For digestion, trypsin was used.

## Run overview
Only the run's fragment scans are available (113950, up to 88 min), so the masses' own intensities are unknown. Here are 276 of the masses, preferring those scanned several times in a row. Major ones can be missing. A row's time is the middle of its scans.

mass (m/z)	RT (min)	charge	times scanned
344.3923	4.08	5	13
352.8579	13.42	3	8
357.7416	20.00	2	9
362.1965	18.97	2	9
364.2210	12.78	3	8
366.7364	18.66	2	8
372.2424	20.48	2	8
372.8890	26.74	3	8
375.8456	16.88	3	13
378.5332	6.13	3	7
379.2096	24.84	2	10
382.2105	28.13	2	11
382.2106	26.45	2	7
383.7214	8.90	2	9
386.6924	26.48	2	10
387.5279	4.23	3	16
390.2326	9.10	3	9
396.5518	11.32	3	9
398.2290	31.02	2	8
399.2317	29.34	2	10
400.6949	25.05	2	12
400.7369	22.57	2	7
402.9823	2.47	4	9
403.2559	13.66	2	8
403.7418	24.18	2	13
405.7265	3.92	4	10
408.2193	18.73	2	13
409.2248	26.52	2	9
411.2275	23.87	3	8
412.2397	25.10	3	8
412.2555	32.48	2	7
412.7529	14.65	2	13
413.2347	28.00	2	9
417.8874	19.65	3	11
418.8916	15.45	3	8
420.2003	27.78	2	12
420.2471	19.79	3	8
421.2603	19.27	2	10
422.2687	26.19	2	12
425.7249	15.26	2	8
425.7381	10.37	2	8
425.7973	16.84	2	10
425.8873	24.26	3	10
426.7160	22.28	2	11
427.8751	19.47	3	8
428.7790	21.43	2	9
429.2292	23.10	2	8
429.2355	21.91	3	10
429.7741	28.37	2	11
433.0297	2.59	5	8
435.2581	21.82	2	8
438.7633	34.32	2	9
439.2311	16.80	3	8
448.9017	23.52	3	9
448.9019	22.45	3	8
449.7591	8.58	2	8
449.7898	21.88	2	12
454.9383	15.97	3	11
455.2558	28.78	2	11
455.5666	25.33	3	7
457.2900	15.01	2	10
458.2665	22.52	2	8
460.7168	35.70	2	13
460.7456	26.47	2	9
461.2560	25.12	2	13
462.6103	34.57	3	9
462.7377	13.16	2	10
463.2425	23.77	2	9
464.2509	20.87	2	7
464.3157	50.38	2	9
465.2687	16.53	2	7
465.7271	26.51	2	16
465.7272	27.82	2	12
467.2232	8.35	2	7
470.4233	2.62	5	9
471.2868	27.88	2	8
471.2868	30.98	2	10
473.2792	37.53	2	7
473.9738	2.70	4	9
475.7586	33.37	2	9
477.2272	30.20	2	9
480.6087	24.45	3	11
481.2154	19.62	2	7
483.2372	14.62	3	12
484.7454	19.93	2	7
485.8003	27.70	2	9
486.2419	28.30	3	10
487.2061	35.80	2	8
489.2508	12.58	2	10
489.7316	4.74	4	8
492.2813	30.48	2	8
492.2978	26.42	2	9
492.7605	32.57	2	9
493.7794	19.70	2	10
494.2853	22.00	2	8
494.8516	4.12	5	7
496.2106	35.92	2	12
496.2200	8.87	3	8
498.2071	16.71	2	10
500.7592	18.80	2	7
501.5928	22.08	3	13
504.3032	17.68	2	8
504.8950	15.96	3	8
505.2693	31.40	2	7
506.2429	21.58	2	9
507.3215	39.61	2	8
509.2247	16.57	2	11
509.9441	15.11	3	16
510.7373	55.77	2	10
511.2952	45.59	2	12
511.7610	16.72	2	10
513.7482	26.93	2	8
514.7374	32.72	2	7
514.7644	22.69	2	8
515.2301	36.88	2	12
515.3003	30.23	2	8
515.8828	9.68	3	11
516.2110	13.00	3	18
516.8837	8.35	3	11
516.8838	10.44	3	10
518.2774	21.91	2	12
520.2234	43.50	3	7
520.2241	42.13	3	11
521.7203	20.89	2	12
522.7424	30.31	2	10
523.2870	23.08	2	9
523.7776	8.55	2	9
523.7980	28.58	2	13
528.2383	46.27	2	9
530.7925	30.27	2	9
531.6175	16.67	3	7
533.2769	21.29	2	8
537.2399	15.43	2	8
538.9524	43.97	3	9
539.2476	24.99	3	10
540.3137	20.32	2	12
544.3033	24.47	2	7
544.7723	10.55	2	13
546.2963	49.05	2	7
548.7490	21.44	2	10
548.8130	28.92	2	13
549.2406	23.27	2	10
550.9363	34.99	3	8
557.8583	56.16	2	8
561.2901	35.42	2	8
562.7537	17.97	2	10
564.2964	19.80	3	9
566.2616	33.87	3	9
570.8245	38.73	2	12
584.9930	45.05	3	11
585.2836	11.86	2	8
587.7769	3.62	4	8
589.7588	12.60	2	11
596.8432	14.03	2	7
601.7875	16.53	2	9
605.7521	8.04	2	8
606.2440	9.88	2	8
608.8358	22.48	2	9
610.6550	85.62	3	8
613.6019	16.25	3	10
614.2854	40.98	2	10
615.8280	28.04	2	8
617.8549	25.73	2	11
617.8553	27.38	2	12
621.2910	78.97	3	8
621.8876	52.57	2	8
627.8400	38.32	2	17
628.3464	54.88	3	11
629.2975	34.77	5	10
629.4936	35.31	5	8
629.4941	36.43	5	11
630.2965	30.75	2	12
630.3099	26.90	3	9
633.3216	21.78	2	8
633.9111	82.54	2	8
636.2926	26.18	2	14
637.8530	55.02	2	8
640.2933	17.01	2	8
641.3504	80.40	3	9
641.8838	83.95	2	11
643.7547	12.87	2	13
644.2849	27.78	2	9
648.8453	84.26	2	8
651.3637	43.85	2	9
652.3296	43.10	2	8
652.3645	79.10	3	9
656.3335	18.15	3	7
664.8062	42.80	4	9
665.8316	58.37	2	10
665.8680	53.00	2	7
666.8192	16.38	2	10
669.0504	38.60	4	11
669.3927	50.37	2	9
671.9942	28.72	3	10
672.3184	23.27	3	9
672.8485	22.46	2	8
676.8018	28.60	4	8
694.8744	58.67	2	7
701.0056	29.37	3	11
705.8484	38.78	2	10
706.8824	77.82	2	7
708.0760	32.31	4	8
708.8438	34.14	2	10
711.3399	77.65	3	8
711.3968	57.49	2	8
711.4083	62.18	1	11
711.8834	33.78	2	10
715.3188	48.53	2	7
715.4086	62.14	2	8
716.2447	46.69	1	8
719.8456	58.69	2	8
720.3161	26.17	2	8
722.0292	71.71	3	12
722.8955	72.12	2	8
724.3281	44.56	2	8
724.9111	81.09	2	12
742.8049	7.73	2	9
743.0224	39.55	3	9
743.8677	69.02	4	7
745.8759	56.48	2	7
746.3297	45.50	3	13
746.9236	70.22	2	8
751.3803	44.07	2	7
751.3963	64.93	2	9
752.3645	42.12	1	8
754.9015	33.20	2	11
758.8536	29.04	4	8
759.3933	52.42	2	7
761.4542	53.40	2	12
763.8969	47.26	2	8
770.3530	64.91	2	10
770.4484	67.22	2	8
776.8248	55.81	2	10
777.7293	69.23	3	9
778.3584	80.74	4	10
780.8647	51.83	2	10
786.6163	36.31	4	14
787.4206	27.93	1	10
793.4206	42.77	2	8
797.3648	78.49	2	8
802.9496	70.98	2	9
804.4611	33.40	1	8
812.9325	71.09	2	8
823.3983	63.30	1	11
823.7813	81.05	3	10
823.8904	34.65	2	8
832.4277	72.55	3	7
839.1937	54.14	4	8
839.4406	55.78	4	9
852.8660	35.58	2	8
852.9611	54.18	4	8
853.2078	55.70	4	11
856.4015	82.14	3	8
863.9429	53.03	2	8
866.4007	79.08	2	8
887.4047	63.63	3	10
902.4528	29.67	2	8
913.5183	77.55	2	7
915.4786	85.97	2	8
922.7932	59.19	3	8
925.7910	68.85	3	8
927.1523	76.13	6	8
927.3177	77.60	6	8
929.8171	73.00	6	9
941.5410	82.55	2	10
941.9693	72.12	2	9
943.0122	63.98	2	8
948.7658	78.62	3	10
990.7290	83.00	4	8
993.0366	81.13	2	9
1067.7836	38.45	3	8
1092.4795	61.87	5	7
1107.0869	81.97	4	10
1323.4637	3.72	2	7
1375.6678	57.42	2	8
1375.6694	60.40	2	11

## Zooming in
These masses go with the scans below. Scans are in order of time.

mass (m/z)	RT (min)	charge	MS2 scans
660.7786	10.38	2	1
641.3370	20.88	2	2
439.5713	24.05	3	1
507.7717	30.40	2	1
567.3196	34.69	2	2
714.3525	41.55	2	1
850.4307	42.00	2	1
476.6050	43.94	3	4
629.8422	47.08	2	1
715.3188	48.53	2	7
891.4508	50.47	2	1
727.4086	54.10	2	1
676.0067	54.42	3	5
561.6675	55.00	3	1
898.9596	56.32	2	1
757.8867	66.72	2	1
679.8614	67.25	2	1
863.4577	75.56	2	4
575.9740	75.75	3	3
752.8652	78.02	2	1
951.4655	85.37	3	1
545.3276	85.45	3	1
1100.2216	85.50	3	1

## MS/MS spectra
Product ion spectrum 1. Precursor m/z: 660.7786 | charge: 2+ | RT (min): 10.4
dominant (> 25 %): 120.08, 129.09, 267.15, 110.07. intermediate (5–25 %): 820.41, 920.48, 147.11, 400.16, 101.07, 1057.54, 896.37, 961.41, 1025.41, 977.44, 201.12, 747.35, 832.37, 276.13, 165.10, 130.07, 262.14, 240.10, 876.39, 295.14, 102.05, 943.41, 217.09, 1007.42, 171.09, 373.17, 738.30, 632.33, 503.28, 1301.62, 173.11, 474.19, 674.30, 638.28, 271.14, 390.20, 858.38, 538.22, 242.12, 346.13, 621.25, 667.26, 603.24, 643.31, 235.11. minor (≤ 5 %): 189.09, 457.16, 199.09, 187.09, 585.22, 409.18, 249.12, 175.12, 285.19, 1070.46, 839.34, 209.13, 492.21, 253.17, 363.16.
Possible peptides: {"FFEGTAEEM(+15.99)DK with an M+1 precursor": "99%"}
Matched peaks:
102.05  E immonium
120.08  F immonium
262.14  y2
267.15  a2
295.14  b2
409.18  y3
538.22  y4
667.26  y5
674.30  y6-CH4SO
738.30  y6
832.37  y8-CH4SO
839.34  y7
896.37  y8
961.41  y9-CH4SO
1025.41  y9

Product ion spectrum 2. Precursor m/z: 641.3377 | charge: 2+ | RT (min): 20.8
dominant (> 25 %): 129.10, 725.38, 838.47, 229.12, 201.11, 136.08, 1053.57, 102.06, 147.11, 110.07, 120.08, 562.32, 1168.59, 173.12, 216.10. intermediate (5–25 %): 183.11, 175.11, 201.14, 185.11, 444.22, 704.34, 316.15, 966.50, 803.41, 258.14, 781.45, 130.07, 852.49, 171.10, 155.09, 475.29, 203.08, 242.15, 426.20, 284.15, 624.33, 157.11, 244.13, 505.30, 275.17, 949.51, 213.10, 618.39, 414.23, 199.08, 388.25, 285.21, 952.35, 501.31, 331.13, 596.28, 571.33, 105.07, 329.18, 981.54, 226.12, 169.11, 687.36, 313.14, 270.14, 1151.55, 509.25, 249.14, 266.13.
Possible peptides: {"IDSQIYSSLQK": "99%"}
Matched peaks:
136.08  Y immonium
229.12  b2
258.14  y2-NH3
275.17  y2
316.15  b3
329.18  int(SQI)
331.13  int(DSQ)
426.20  b4-H2O
444.22  b4
475.29  y4
562.32  y5
725.38  y6
838.47  y7
949.51  y8-NH3
1053.57  y9
1151.55  y10-NH3
1168.59  y10

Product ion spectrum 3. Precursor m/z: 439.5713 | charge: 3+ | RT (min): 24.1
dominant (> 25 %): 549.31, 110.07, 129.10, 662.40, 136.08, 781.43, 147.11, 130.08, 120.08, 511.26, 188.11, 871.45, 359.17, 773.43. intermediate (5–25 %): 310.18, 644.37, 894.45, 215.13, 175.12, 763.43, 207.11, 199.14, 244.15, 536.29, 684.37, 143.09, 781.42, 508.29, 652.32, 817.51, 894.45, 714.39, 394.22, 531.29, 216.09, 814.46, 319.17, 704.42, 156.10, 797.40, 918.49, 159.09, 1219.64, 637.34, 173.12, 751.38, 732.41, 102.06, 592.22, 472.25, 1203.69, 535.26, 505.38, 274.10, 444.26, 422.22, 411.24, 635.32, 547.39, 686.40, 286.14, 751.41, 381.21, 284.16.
Possible peptides: {"PTSLHPFNIYK": "99%"}
Matched peaks:
110.07  H immonium
120.08  F immonium
136.08  Y immonium
147.11  y1
286.14  b3
310.18  y2
359.17  int(PFN)
381.21  b4-H2O
472.25  int(PFNI)
508.29  a5
536.29  b5
684.37  y5
781.42  y6
894.45  b8
918.49  y7
1219.64  y10

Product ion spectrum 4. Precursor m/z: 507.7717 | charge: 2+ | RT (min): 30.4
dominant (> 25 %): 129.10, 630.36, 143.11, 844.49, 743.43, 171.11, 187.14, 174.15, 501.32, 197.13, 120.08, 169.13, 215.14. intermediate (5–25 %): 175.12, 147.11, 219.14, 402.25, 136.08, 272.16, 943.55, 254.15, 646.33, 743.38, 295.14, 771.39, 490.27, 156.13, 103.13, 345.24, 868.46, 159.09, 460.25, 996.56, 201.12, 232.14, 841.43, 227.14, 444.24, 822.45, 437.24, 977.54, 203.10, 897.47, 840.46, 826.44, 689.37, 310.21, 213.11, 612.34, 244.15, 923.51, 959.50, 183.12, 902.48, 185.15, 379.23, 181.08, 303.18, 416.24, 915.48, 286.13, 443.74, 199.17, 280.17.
Possible peptides: {"VATPWLDGR": "90%"}
Matched peaks:
159.09  W immonium
171.11  b2
175.12  y1
232.14  y2
254.15  b3-H2O
272.16  b3
460.25  y4
646.33  y5
743.38  y6
897.47  y8-H2O
915.48  y8

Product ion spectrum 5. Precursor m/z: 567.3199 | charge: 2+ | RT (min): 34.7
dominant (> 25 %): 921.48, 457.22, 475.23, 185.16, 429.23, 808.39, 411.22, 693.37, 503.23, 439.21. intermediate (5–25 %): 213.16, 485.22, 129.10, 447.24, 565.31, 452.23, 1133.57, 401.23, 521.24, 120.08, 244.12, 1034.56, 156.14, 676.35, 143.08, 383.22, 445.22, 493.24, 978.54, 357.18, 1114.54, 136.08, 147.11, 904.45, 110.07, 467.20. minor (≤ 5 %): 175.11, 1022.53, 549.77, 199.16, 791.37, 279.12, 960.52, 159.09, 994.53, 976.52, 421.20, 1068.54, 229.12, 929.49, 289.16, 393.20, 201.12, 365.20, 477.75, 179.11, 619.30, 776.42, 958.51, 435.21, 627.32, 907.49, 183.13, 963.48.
Possible peptides: {"VILDQLYNR": "99%"}
Matched peaks:
136.08  Y immonium
185.16  a2
213.16  b2
289.16  y2
357.18  int(LDQ)
452.23  y3
565.31  y4
676.35  y5-NH3
693.37  y5
791.37  y6-NH3
808.39  y6
904.45  y7-NH3
921.48  y7
1034.56  y8

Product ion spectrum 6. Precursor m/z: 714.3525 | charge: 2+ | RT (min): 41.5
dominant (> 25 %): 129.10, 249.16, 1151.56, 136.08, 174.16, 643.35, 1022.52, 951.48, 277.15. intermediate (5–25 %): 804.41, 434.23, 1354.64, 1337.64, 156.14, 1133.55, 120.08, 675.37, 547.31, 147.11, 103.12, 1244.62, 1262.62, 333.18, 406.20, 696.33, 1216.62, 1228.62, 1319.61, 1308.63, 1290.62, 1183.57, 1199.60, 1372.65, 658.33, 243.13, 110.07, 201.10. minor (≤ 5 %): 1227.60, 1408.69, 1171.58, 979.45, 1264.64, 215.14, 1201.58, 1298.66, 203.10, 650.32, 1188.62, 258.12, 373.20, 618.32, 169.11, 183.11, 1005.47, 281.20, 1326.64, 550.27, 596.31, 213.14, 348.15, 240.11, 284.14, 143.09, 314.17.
Possible peptides: {"YIEAFEQITGEK": "90%"}
Matched peaks:
120.08  F immonium
129.10  y1-H2O
136.08  Y immonium
215.14  int(IT)
243.13  int(IE)
249.16  a2
277.15  b2
314.17  int(IEA)
333.18  y3
348.15  int(EAF)
406.20  b3
434.23  y4
547.31  y5
658.33  y6-NH3
675.37  y6
804.41  y7
951.48  y8
1005.47  y9-NH3
1022.52  y9
1133.55  y10-H2O
1151.56  y10
1264.64  y11

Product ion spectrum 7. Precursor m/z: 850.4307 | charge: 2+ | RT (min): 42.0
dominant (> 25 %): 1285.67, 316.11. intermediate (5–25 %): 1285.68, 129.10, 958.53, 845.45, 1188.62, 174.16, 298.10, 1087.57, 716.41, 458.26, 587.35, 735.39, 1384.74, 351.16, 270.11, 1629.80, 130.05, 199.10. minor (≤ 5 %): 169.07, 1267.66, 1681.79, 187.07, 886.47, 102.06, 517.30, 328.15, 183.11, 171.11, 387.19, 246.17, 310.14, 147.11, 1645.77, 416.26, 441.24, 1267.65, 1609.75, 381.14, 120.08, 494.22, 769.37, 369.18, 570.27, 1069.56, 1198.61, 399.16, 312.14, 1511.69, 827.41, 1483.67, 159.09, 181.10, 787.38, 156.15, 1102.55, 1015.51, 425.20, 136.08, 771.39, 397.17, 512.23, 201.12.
Possible peptides: {"EGEVPTELEQATGLAR": "99%"}
Matched peaks:
102.06  a1
187.07  b2
298.10  b3-H2O
310.14  int(PTE-H2O)
316.11  b3
328.15  int(PTE)
397.17  b4-H2O
416.26  y4
441.24  int(PTEL)
494.22  b5-H2O
512.23  b5
517.30  y5
570.27  int(PTELE)
716.41  y7
845.45  y8
958.53  y9
1069.56  y10-H2O
1087.57  y10
1188.62  y11
1267.66  y12-H2O
1285.67  y12
1384.74  y13

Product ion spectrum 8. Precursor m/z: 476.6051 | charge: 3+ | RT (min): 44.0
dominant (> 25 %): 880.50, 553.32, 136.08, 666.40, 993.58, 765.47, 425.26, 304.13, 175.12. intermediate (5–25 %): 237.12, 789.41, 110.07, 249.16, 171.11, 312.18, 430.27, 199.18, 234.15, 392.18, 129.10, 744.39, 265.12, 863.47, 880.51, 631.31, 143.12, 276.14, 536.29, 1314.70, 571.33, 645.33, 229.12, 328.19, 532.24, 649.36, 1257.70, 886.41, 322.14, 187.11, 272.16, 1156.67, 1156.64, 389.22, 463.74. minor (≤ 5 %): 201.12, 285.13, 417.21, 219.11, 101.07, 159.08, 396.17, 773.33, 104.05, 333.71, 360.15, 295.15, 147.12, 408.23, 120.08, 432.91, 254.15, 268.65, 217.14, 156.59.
Possible peptides: {"LGTYIDVLQIHR": "99%"}
Matched peaks:
101.07  Q immonium
110.07  H immonium
136.08  Y immonium
143.12  a2
156.59  y2(2+)
159.08  int(GT)
171.11  b2
175.12  y1
201.12  int(ID-CO)
229.12  int(ID)
237.12  int(TY-CO)
254.15  b3-H2O
265.12  int(TY)
268.65  y4-NH3(2+)
272.16  b3
295.15  y2-NH3
304.13  int(GTY-H2O)
312.18  y2
322.14  int(GTY)
328.19  int(IDV)
333.71  y5(2+)
392.18  int(YID)
408.23  y3-NH3
417.21  b4-H2O
425.26  y3
536.29  y4-NH3
553.32  y4
645.33  b6-H2O
666.40  y5
744.39  b7-H2O
765.47  y6
863.47  y7-NH3
880.50  y7
993.58  y8
1156.64  y9
1257.70  y10

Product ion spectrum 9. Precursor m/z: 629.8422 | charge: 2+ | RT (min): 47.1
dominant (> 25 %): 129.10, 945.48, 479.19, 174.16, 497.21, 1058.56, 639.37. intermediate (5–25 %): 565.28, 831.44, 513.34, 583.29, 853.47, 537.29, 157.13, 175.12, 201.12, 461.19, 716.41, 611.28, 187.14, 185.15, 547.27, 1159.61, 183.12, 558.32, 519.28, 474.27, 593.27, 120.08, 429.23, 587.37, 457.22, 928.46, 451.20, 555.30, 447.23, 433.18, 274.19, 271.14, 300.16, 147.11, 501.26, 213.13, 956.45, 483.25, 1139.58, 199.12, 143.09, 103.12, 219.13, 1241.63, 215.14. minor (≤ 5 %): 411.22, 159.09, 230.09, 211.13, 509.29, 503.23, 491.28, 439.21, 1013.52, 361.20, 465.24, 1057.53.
Possible peptides: {"VTINDEILWR": "99%"}
Matched peaks:
175.12  y1
201.12  b2
361.20  y2
411.22  b4-NH3
474.27  y3
587.37  y4
716.41  y5
831.44  y6
928.46  y7-NH3
945.48  y7
1058.56  y8
1159.61  y9

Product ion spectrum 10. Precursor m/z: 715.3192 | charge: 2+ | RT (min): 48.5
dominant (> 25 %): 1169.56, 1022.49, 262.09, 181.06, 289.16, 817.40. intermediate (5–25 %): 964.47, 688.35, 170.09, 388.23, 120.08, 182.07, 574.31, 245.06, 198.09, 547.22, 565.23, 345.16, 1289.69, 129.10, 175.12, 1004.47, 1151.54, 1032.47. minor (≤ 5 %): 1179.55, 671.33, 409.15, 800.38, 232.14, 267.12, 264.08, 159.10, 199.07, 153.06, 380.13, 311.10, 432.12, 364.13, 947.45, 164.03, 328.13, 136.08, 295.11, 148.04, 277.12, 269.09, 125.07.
Possible peptides: {"NM(+15.99)FGFENWVGGR": "99%"}
Matched peaks:
120.08  F immonium
175.12  y1
198.09  b2-CH4SO
232.14  y2
245.06  b2-NH3
262.09  b2
267.12  int(M(+15.99)F-CO)
277.12  int(FE)
289.16  y3
295.11  int(M(+15.99)F)
345.16  b3-CH4SO
388.23  y4
409.15  b3
574.31  y5
671.33  y6-NH3
688.35  y6
817.40  y7
964.47  y8
1151.54  y10-NH3

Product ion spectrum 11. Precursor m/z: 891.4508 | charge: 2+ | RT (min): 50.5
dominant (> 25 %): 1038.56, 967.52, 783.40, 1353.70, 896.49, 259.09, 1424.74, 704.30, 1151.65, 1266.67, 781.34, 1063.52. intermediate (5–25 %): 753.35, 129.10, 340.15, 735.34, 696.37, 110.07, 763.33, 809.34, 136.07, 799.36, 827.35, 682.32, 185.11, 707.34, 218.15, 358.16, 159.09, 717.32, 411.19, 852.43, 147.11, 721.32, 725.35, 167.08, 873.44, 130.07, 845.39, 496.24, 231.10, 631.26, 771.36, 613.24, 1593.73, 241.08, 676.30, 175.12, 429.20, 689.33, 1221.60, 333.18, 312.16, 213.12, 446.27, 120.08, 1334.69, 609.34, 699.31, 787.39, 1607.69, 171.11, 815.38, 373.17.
Possible peptides: {"EEVASDIAALSSYGTIR": "99%"}
Matched peaks:
175.12  y1
231.10  a2
241.08  b2-H2O
259.09  b2
340.15  b3-H2O
358.16  b3
373.17  int(VASD)
411.19  b4-H2O
429.20  b4
446.27  y4
609.34  y5
613.24  b6-H2O
631.26  b6
696.37  y6
783.40  y7
787.39  a8
815.38  b8
896.49  y8
967.52  y9
1038.56  y10
1151.65  y11
1266.67  y12
1353.70  y13
1424.74  y14

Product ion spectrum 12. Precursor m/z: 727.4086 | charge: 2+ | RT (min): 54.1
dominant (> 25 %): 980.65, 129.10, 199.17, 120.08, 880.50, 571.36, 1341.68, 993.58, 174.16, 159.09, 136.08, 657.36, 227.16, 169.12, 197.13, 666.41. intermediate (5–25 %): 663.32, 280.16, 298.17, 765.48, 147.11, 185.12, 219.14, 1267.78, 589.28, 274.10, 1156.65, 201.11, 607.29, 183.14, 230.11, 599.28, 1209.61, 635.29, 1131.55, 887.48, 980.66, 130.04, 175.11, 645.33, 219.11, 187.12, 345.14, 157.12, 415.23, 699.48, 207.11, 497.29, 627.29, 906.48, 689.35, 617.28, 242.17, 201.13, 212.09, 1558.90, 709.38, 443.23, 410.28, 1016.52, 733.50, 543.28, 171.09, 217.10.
Compared with scan 8, the neutral mass is about 26.01 Da heavier. The peaks in common include that scan's y5, y6, y7, y8 and y9. Shifted by that mass: that scan's b2 to 197.13, b3 to 298.17.
Possible peptides: {"(+26.02)-LGTYIDVLQIHR": "75%"}
Matched peaks:
136.08  Y immonium
197.13  b2
280.16  b3-H2O
298.17  b3
443.23  b4-H2O
666.41  y5
689.35  b6
765.48  y6
880.50  y7
993.58  y8
1156.65  y9

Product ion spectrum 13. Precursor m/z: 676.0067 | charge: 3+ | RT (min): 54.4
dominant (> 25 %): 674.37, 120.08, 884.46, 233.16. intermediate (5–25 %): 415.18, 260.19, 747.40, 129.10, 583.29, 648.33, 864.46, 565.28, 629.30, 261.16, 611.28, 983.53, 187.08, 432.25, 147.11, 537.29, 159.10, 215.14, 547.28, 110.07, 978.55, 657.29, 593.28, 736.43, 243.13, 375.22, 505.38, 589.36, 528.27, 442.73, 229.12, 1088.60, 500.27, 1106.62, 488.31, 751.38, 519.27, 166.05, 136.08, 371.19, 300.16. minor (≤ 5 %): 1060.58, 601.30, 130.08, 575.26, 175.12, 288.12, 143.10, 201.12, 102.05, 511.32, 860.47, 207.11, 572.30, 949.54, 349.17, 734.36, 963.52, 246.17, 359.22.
Possible peptides: {"IFASFNDTFVHVTDLSGR": "90%"}
Matched peaks:
110.07  H immonium
120.08  F immonium
175.12  y1
233.16  a2
432.25  y4
442.73  y8(2+)
648.33  y6
747.40  y7
884.46  y8
983.53  y9

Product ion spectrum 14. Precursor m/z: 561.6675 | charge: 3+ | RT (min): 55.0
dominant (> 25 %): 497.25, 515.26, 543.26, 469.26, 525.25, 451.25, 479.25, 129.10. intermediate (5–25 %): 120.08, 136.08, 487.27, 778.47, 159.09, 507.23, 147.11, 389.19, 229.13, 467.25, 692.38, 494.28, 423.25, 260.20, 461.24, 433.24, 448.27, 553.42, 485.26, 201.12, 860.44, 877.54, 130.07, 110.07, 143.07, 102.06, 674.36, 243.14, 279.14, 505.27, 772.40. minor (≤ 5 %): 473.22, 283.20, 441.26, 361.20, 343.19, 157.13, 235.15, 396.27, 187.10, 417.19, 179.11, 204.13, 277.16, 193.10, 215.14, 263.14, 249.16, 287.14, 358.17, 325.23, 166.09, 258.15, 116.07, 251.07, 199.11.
Possible peptides: {"ALAHTPTLVELYILK with an M+1 precursor": "45%"}
Matched peaks:
102.06  E immonium
110.07  H immonium
136.08  Y immonium
147.11  y1
157.13  a2
260.20  y2
494.28  b5
674.36  b7-H2O
692.38  b7
778.47  y6
877.54  y7

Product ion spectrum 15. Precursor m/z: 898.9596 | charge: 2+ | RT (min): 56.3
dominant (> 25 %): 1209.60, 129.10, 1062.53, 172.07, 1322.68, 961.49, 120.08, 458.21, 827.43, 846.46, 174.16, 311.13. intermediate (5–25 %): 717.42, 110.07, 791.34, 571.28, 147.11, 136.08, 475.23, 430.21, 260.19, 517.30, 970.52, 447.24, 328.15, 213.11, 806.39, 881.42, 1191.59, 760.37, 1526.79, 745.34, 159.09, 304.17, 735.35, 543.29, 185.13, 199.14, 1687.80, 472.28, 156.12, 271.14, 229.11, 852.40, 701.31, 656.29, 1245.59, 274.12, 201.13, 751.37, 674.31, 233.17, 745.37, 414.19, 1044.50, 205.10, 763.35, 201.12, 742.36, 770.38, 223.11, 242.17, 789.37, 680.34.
Possible peptides: {"GNVGFIFTN(+0.98)ESLQEIK": "99%"}
Matched peaks:
120.08  F immonium
147.11  y1
172.07  b2
201.12  int(SL)
205.10  int(GF)
260.19  y2
271.14  b3
304.17  int(VGF)
311.13  b4-NH3
447.24  a5
458.21  b5-NH3
475.23  b5
517.30  y4
571.28  b6-NH3
717.42  y6
846.46  y7
961.49  y8
1044.50  y9-H2O
1062.53  y9
1191.59  y10-H2O
1209.60  y10
1322.68  y11
1526.79  y13

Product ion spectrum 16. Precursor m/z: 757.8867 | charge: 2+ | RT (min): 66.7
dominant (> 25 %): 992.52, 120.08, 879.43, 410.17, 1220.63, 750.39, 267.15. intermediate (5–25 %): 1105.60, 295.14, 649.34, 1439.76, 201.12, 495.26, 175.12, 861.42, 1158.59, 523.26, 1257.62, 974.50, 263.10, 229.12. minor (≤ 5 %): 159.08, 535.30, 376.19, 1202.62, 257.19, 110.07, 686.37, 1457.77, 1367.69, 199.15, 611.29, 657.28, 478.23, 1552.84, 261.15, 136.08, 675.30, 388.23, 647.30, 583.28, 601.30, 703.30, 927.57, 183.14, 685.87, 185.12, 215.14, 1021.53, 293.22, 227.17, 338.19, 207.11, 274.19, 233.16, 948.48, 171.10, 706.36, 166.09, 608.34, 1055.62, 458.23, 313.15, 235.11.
Possible peptides: {"FFDILETNFNVR": "99%"}
Matched peaks:
120.08  F immonium
175.12  y1
201.12  int(DI-CO)
227.17  int(IL)
229.12  int(DI)
235.11  int(FD-CO)
263.10  int(FD)
267.15  a2
274.19  y2
295.14  b2
376.19  int(FDI)
388.23  y3
410.17  b3
458.23  int(LETN)
495.26  a4
523.26  b4
535.30  y4
649.34  y5
750.39  y6
861.42  y7-H2O
879.43  y7
974.50  y8-H2O
992.52  y8
1105.60  y9
1202.62  y10-H2O
1220.63  y10
1367.69  y11

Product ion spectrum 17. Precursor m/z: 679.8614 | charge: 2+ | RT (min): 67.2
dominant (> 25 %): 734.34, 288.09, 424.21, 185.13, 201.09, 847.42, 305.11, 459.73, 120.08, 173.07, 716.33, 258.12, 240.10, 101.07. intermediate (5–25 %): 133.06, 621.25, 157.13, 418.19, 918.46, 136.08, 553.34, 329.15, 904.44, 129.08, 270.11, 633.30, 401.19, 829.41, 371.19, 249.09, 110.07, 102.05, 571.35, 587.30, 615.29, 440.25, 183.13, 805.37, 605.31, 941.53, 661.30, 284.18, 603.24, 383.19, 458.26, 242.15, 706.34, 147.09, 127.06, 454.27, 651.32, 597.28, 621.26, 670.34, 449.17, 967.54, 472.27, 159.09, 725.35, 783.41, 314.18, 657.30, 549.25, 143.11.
Possible peptides: {"IAVSSILQELNGD": "85%"}
Matched peaks:
101.07  Q immonium
185.13  b2
305.11  y3
418.19  y4
440.25  b5-H2O
458.26  b5
553.34  b6-H2O
571.35  b6
941.53  b9

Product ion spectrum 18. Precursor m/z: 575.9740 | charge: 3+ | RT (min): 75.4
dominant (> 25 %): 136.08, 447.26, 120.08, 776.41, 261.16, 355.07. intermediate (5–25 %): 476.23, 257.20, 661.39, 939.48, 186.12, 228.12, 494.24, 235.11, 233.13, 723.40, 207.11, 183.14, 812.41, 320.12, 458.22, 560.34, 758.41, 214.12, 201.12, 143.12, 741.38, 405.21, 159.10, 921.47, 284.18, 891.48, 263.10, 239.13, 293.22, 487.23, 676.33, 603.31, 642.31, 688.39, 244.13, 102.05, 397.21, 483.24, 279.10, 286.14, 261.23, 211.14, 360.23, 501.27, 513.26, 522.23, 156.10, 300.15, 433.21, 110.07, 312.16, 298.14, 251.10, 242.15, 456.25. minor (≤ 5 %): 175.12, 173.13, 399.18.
Possible peptides: {"FDGILGLAYDTISVNK": "99%"}
Matched peaks:
120.08  F immonium
136.08  Y immonium
173.13  int(IS-CO)
186.12  int(VN-CO)
201.12  int(IS)
214.12  int(VN)
235.11  a2
242.15  int(GLA)
244.13  y2-NH3
251.10  int(YD-CO)
261.16  y2
263.10  b2
279.10  int(YD)
286.14  int(DGI)
320.12  b3
360.23  y3
405.21  a4
433.21  b4
447.26  y4
560.34  y5
603.31  b6
661.39  y6
723.40  y14-H2O(2+)
758.41  y7-H2O
776.41  y7
921.47  y8-H2O
939.48  y8

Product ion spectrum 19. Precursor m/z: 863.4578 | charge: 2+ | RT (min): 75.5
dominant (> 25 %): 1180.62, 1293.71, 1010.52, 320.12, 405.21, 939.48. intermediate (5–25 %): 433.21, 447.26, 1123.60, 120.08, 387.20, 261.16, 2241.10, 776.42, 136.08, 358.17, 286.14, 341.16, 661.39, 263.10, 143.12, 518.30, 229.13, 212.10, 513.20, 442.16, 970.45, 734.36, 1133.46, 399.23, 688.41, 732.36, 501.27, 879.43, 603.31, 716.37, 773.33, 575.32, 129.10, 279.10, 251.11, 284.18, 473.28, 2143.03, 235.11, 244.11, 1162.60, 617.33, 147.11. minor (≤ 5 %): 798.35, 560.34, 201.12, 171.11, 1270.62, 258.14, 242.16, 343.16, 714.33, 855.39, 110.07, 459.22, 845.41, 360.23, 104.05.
The same neutral mass as scan 18, at another charge and at about the same time. Recurring here: that scan's b6, y2, y3, y4, y5, y6, y7 and y8.
Possible peptides: {"FDGILGLAYDTISVNK": "99%"}
Matched peaks:
120.08  F immonium
136.08  Y immonium
143.12  int(GI-CO)
147.11  y1
171.11  int(GI)
201.12  int(IS)
235.11  a2
261.16  y2
263.10  b2
279.10  int(YD)
286.14  int(DGI)
320.12  b3
360.23  y3
399.23  int(DGIL)
405.21  a4
433.21  b4
447.26  y4
560.34  y5
575.32  a6
603.31  b6
661.39  y6
776.42  y7
939.48  y8
1010.52  y9
1123.60  y10
1162.60  y11-H2O
1180.62  y11
1293.71  y12

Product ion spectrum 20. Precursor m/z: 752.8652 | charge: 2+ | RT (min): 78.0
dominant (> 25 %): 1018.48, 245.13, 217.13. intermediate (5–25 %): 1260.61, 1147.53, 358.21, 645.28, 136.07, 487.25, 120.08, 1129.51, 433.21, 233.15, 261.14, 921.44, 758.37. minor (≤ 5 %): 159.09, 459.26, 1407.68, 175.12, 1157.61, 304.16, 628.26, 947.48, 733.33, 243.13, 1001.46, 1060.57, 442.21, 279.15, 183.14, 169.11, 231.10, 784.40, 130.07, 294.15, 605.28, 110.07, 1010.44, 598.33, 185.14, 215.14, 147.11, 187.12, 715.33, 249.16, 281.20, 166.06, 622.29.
Possible peptides: {"PFLEPYLPDEER": "99%"}
Matched peaks:
120.08  F immonium
136.07  Y immonium
175.12  y1
215.14  int(LE-CO)
217.13  a2
243.13  int(LE)
245.13  b2
304.16  y2
358.21  b3
433.21  y3
459.26  a4
487.25  b4
622.29  y10-NH3(2+)
628.26  y5-NH3
645.28  y5
715.33  int(PYLPDE)
758.37  y6
921.44  y7
1001.46  y8-NH3
1018.48  y8
1129.51  y9-H2O
1147.53  y9
1260.61  y10
1407.68  y11

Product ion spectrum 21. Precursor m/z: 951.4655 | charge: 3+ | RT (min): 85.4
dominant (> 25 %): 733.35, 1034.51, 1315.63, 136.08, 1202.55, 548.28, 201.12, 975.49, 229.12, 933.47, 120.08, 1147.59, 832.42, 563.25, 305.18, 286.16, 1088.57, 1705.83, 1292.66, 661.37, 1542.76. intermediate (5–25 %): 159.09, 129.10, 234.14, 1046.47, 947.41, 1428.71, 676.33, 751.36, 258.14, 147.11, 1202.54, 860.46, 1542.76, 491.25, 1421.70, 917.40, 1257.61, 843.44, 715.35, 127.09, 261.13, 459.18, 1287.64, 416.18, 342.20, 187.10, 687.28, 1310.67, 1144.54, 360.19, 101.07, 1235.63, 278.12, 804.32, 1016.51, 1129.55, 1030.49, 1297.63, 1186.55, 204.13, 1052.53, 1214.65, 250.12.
Possible peptides: {"DLLDDDPYVTGVQEGFLDQAIGWASK": "90%"}
Matched peaks:
120.08  F immonium
136.08  Y immonium
159.09  W immonium
201.12  a2
229.12  b2
234.14  y2
305.18  y3
342.20  b3
360.19  int(PYV)
491.25  y4
548.28  y5
661.37  y6
687.28  b6
843.44  y8-NH3
860.46  y8
947.41  b8
975.49  y9
1046.47  b9
1088.57  y10
1235.63  y11
1292.66  y12
1421.70  y13
1705.83  y16

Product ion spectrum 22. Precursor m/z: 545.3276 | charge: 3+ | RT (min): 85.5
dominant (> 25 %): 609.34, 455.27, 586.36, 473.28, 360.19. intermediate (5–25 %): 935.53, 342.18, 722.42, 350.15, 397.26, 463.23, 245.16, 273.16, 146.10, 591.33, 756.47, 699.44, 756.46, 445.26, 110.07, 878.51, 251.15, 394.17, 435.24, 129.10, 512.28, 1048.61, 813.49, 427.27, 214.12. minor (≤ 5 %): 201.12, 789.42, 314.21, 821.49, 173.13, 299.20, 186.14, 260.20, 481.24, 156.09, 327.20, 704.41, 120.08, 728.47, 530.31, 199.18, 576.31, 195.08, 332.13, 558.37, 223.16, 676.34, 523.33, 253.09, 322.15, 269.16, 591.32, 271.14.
Possible peptides: {"(+26.02)-VFSILLGGVIPDHLK": "90%"}
Matched peaks:
110.07  H immonium
120.08  F immonium
129.10  y1-H2O
173.13  int(SI-CO)
201.12  int(SI)
214.12  int(GGV)
223.16  int(HL-CO)
245.16  a2
251.15  int(HL)
260.20  y2
273.16  b2
314.21  int(SIL)
342.18  b3-H2O
360.19  b3
397.26  y3
455.27  b4-H2O
463.23  int(IPDH)
473.28  b4
512.28  y4
558.37  a5
586.36  b5
591.33  y5-H2O
609.34  y5
699.44  b6
704.41  y6-H2O
722.42  y6
728.47  a7
756.47  b7
813.49  b8
821.49  y7
878.51  y8
935.53  y9
1048.61  y10

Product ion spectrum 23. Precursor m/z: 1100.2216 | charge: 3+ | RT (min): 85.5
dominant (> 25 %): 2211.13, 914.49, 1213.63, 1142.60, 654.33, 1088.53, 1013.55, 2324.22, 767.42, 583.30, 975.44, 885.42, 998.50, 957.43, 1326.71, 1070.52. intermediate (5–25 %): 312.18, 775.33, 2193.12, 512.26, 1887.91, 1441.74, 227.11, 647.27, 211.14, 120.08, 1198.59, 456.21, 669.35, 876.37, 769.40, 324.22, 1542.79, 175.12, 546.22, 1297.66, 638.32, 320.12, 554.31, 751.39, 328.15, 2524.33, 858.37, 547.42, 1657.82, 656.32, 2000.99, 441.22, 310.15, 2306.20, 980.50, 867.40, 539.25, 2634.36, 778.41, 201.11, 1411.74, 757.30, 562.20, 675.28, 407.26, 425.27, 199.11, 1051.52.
Possible peptides: {"FGDPETQTVLPLLTEDTDLAEVFLAAAEHR": "99%"}
Matched peaks:
120.08  F immonium
175.12  y1
211.14  int(LP)
312.18  y2
320.12  b3
328.15  int(PET)
441.22  y3
456.21  int(PETQ)
512.26  y4
546.22  b5
583.30  y5
647.27  b6
654.33  y6
669.35  int(PLLTED)
767.42  y7
775.33  b7
858.37  b8-H2O
876.37  b8
885.42  y16-NH3(2+)
914.49  y8
957.43  b9-H2O
975.44  b9
1013.55  y9
1070.52  b10-H2O
1088.53  b10
1142.60  y10
1213.63  y11
1326.71  y12
1411.74  b13
1441.74  y13
1542.79  y14
1657.82  y15
1887.91  y17
2000.99  y18
2193.12  y20-H2O
2211.13  y20
2306.20  y21-H2O
2324.22  y21
2524.33  y23
2634.36  y24-H2O

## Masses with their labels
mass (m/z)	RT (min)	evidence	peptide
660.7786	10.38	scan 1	FFEGTAEEM(+15.99)DK with an M+1 precursor
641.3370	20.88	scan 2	IDSQIYSSLQK
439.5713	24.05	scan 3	PTSLHPFNIYK
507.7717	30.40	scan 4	VATPWLDGR
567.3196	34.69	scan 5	VILDQLYNR
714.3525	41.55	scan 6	YIEAFEQITGEK
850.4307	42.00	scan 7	EGEVPTELEQATGLAR
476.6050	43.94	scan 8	LGTYIDVLQIHR
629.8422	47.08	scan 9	VTINDEILWR
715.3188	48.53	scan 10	NM(+15.99)FGFENWVGGR
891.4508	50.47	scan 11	EEVASDIAALSSYGTIR
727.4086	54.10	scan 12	(+26.02)-LGTYIDVLQIHR (uncertain)
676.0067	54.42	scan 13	IFASFNDTFVHVTDLSGR
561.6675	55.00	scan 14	ALAHTPTLVELYILK with an M+1 precursor (only a guess)
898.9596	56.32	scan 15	GNVGFIFTN(+0.98)ESLQEIK
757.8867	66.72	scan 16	FFDILETNFNVR
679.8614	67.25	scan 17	IAVSSILQELNGD
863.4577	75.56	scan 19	FDGILGLAYDTISVNK
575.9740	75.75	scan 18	FDGILGLAYDTISVNK
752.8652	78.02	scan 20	PFLEPYLPDEER
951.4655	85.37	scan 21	DLLDDDPYVTGVQEGFLDQAIGWASK
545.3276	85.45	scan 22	(+26.02)-VFSILLGGVIPDHLK
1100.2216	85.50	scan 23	FGDPETQTVLPLLTEDTDLAEVFLAAAEHR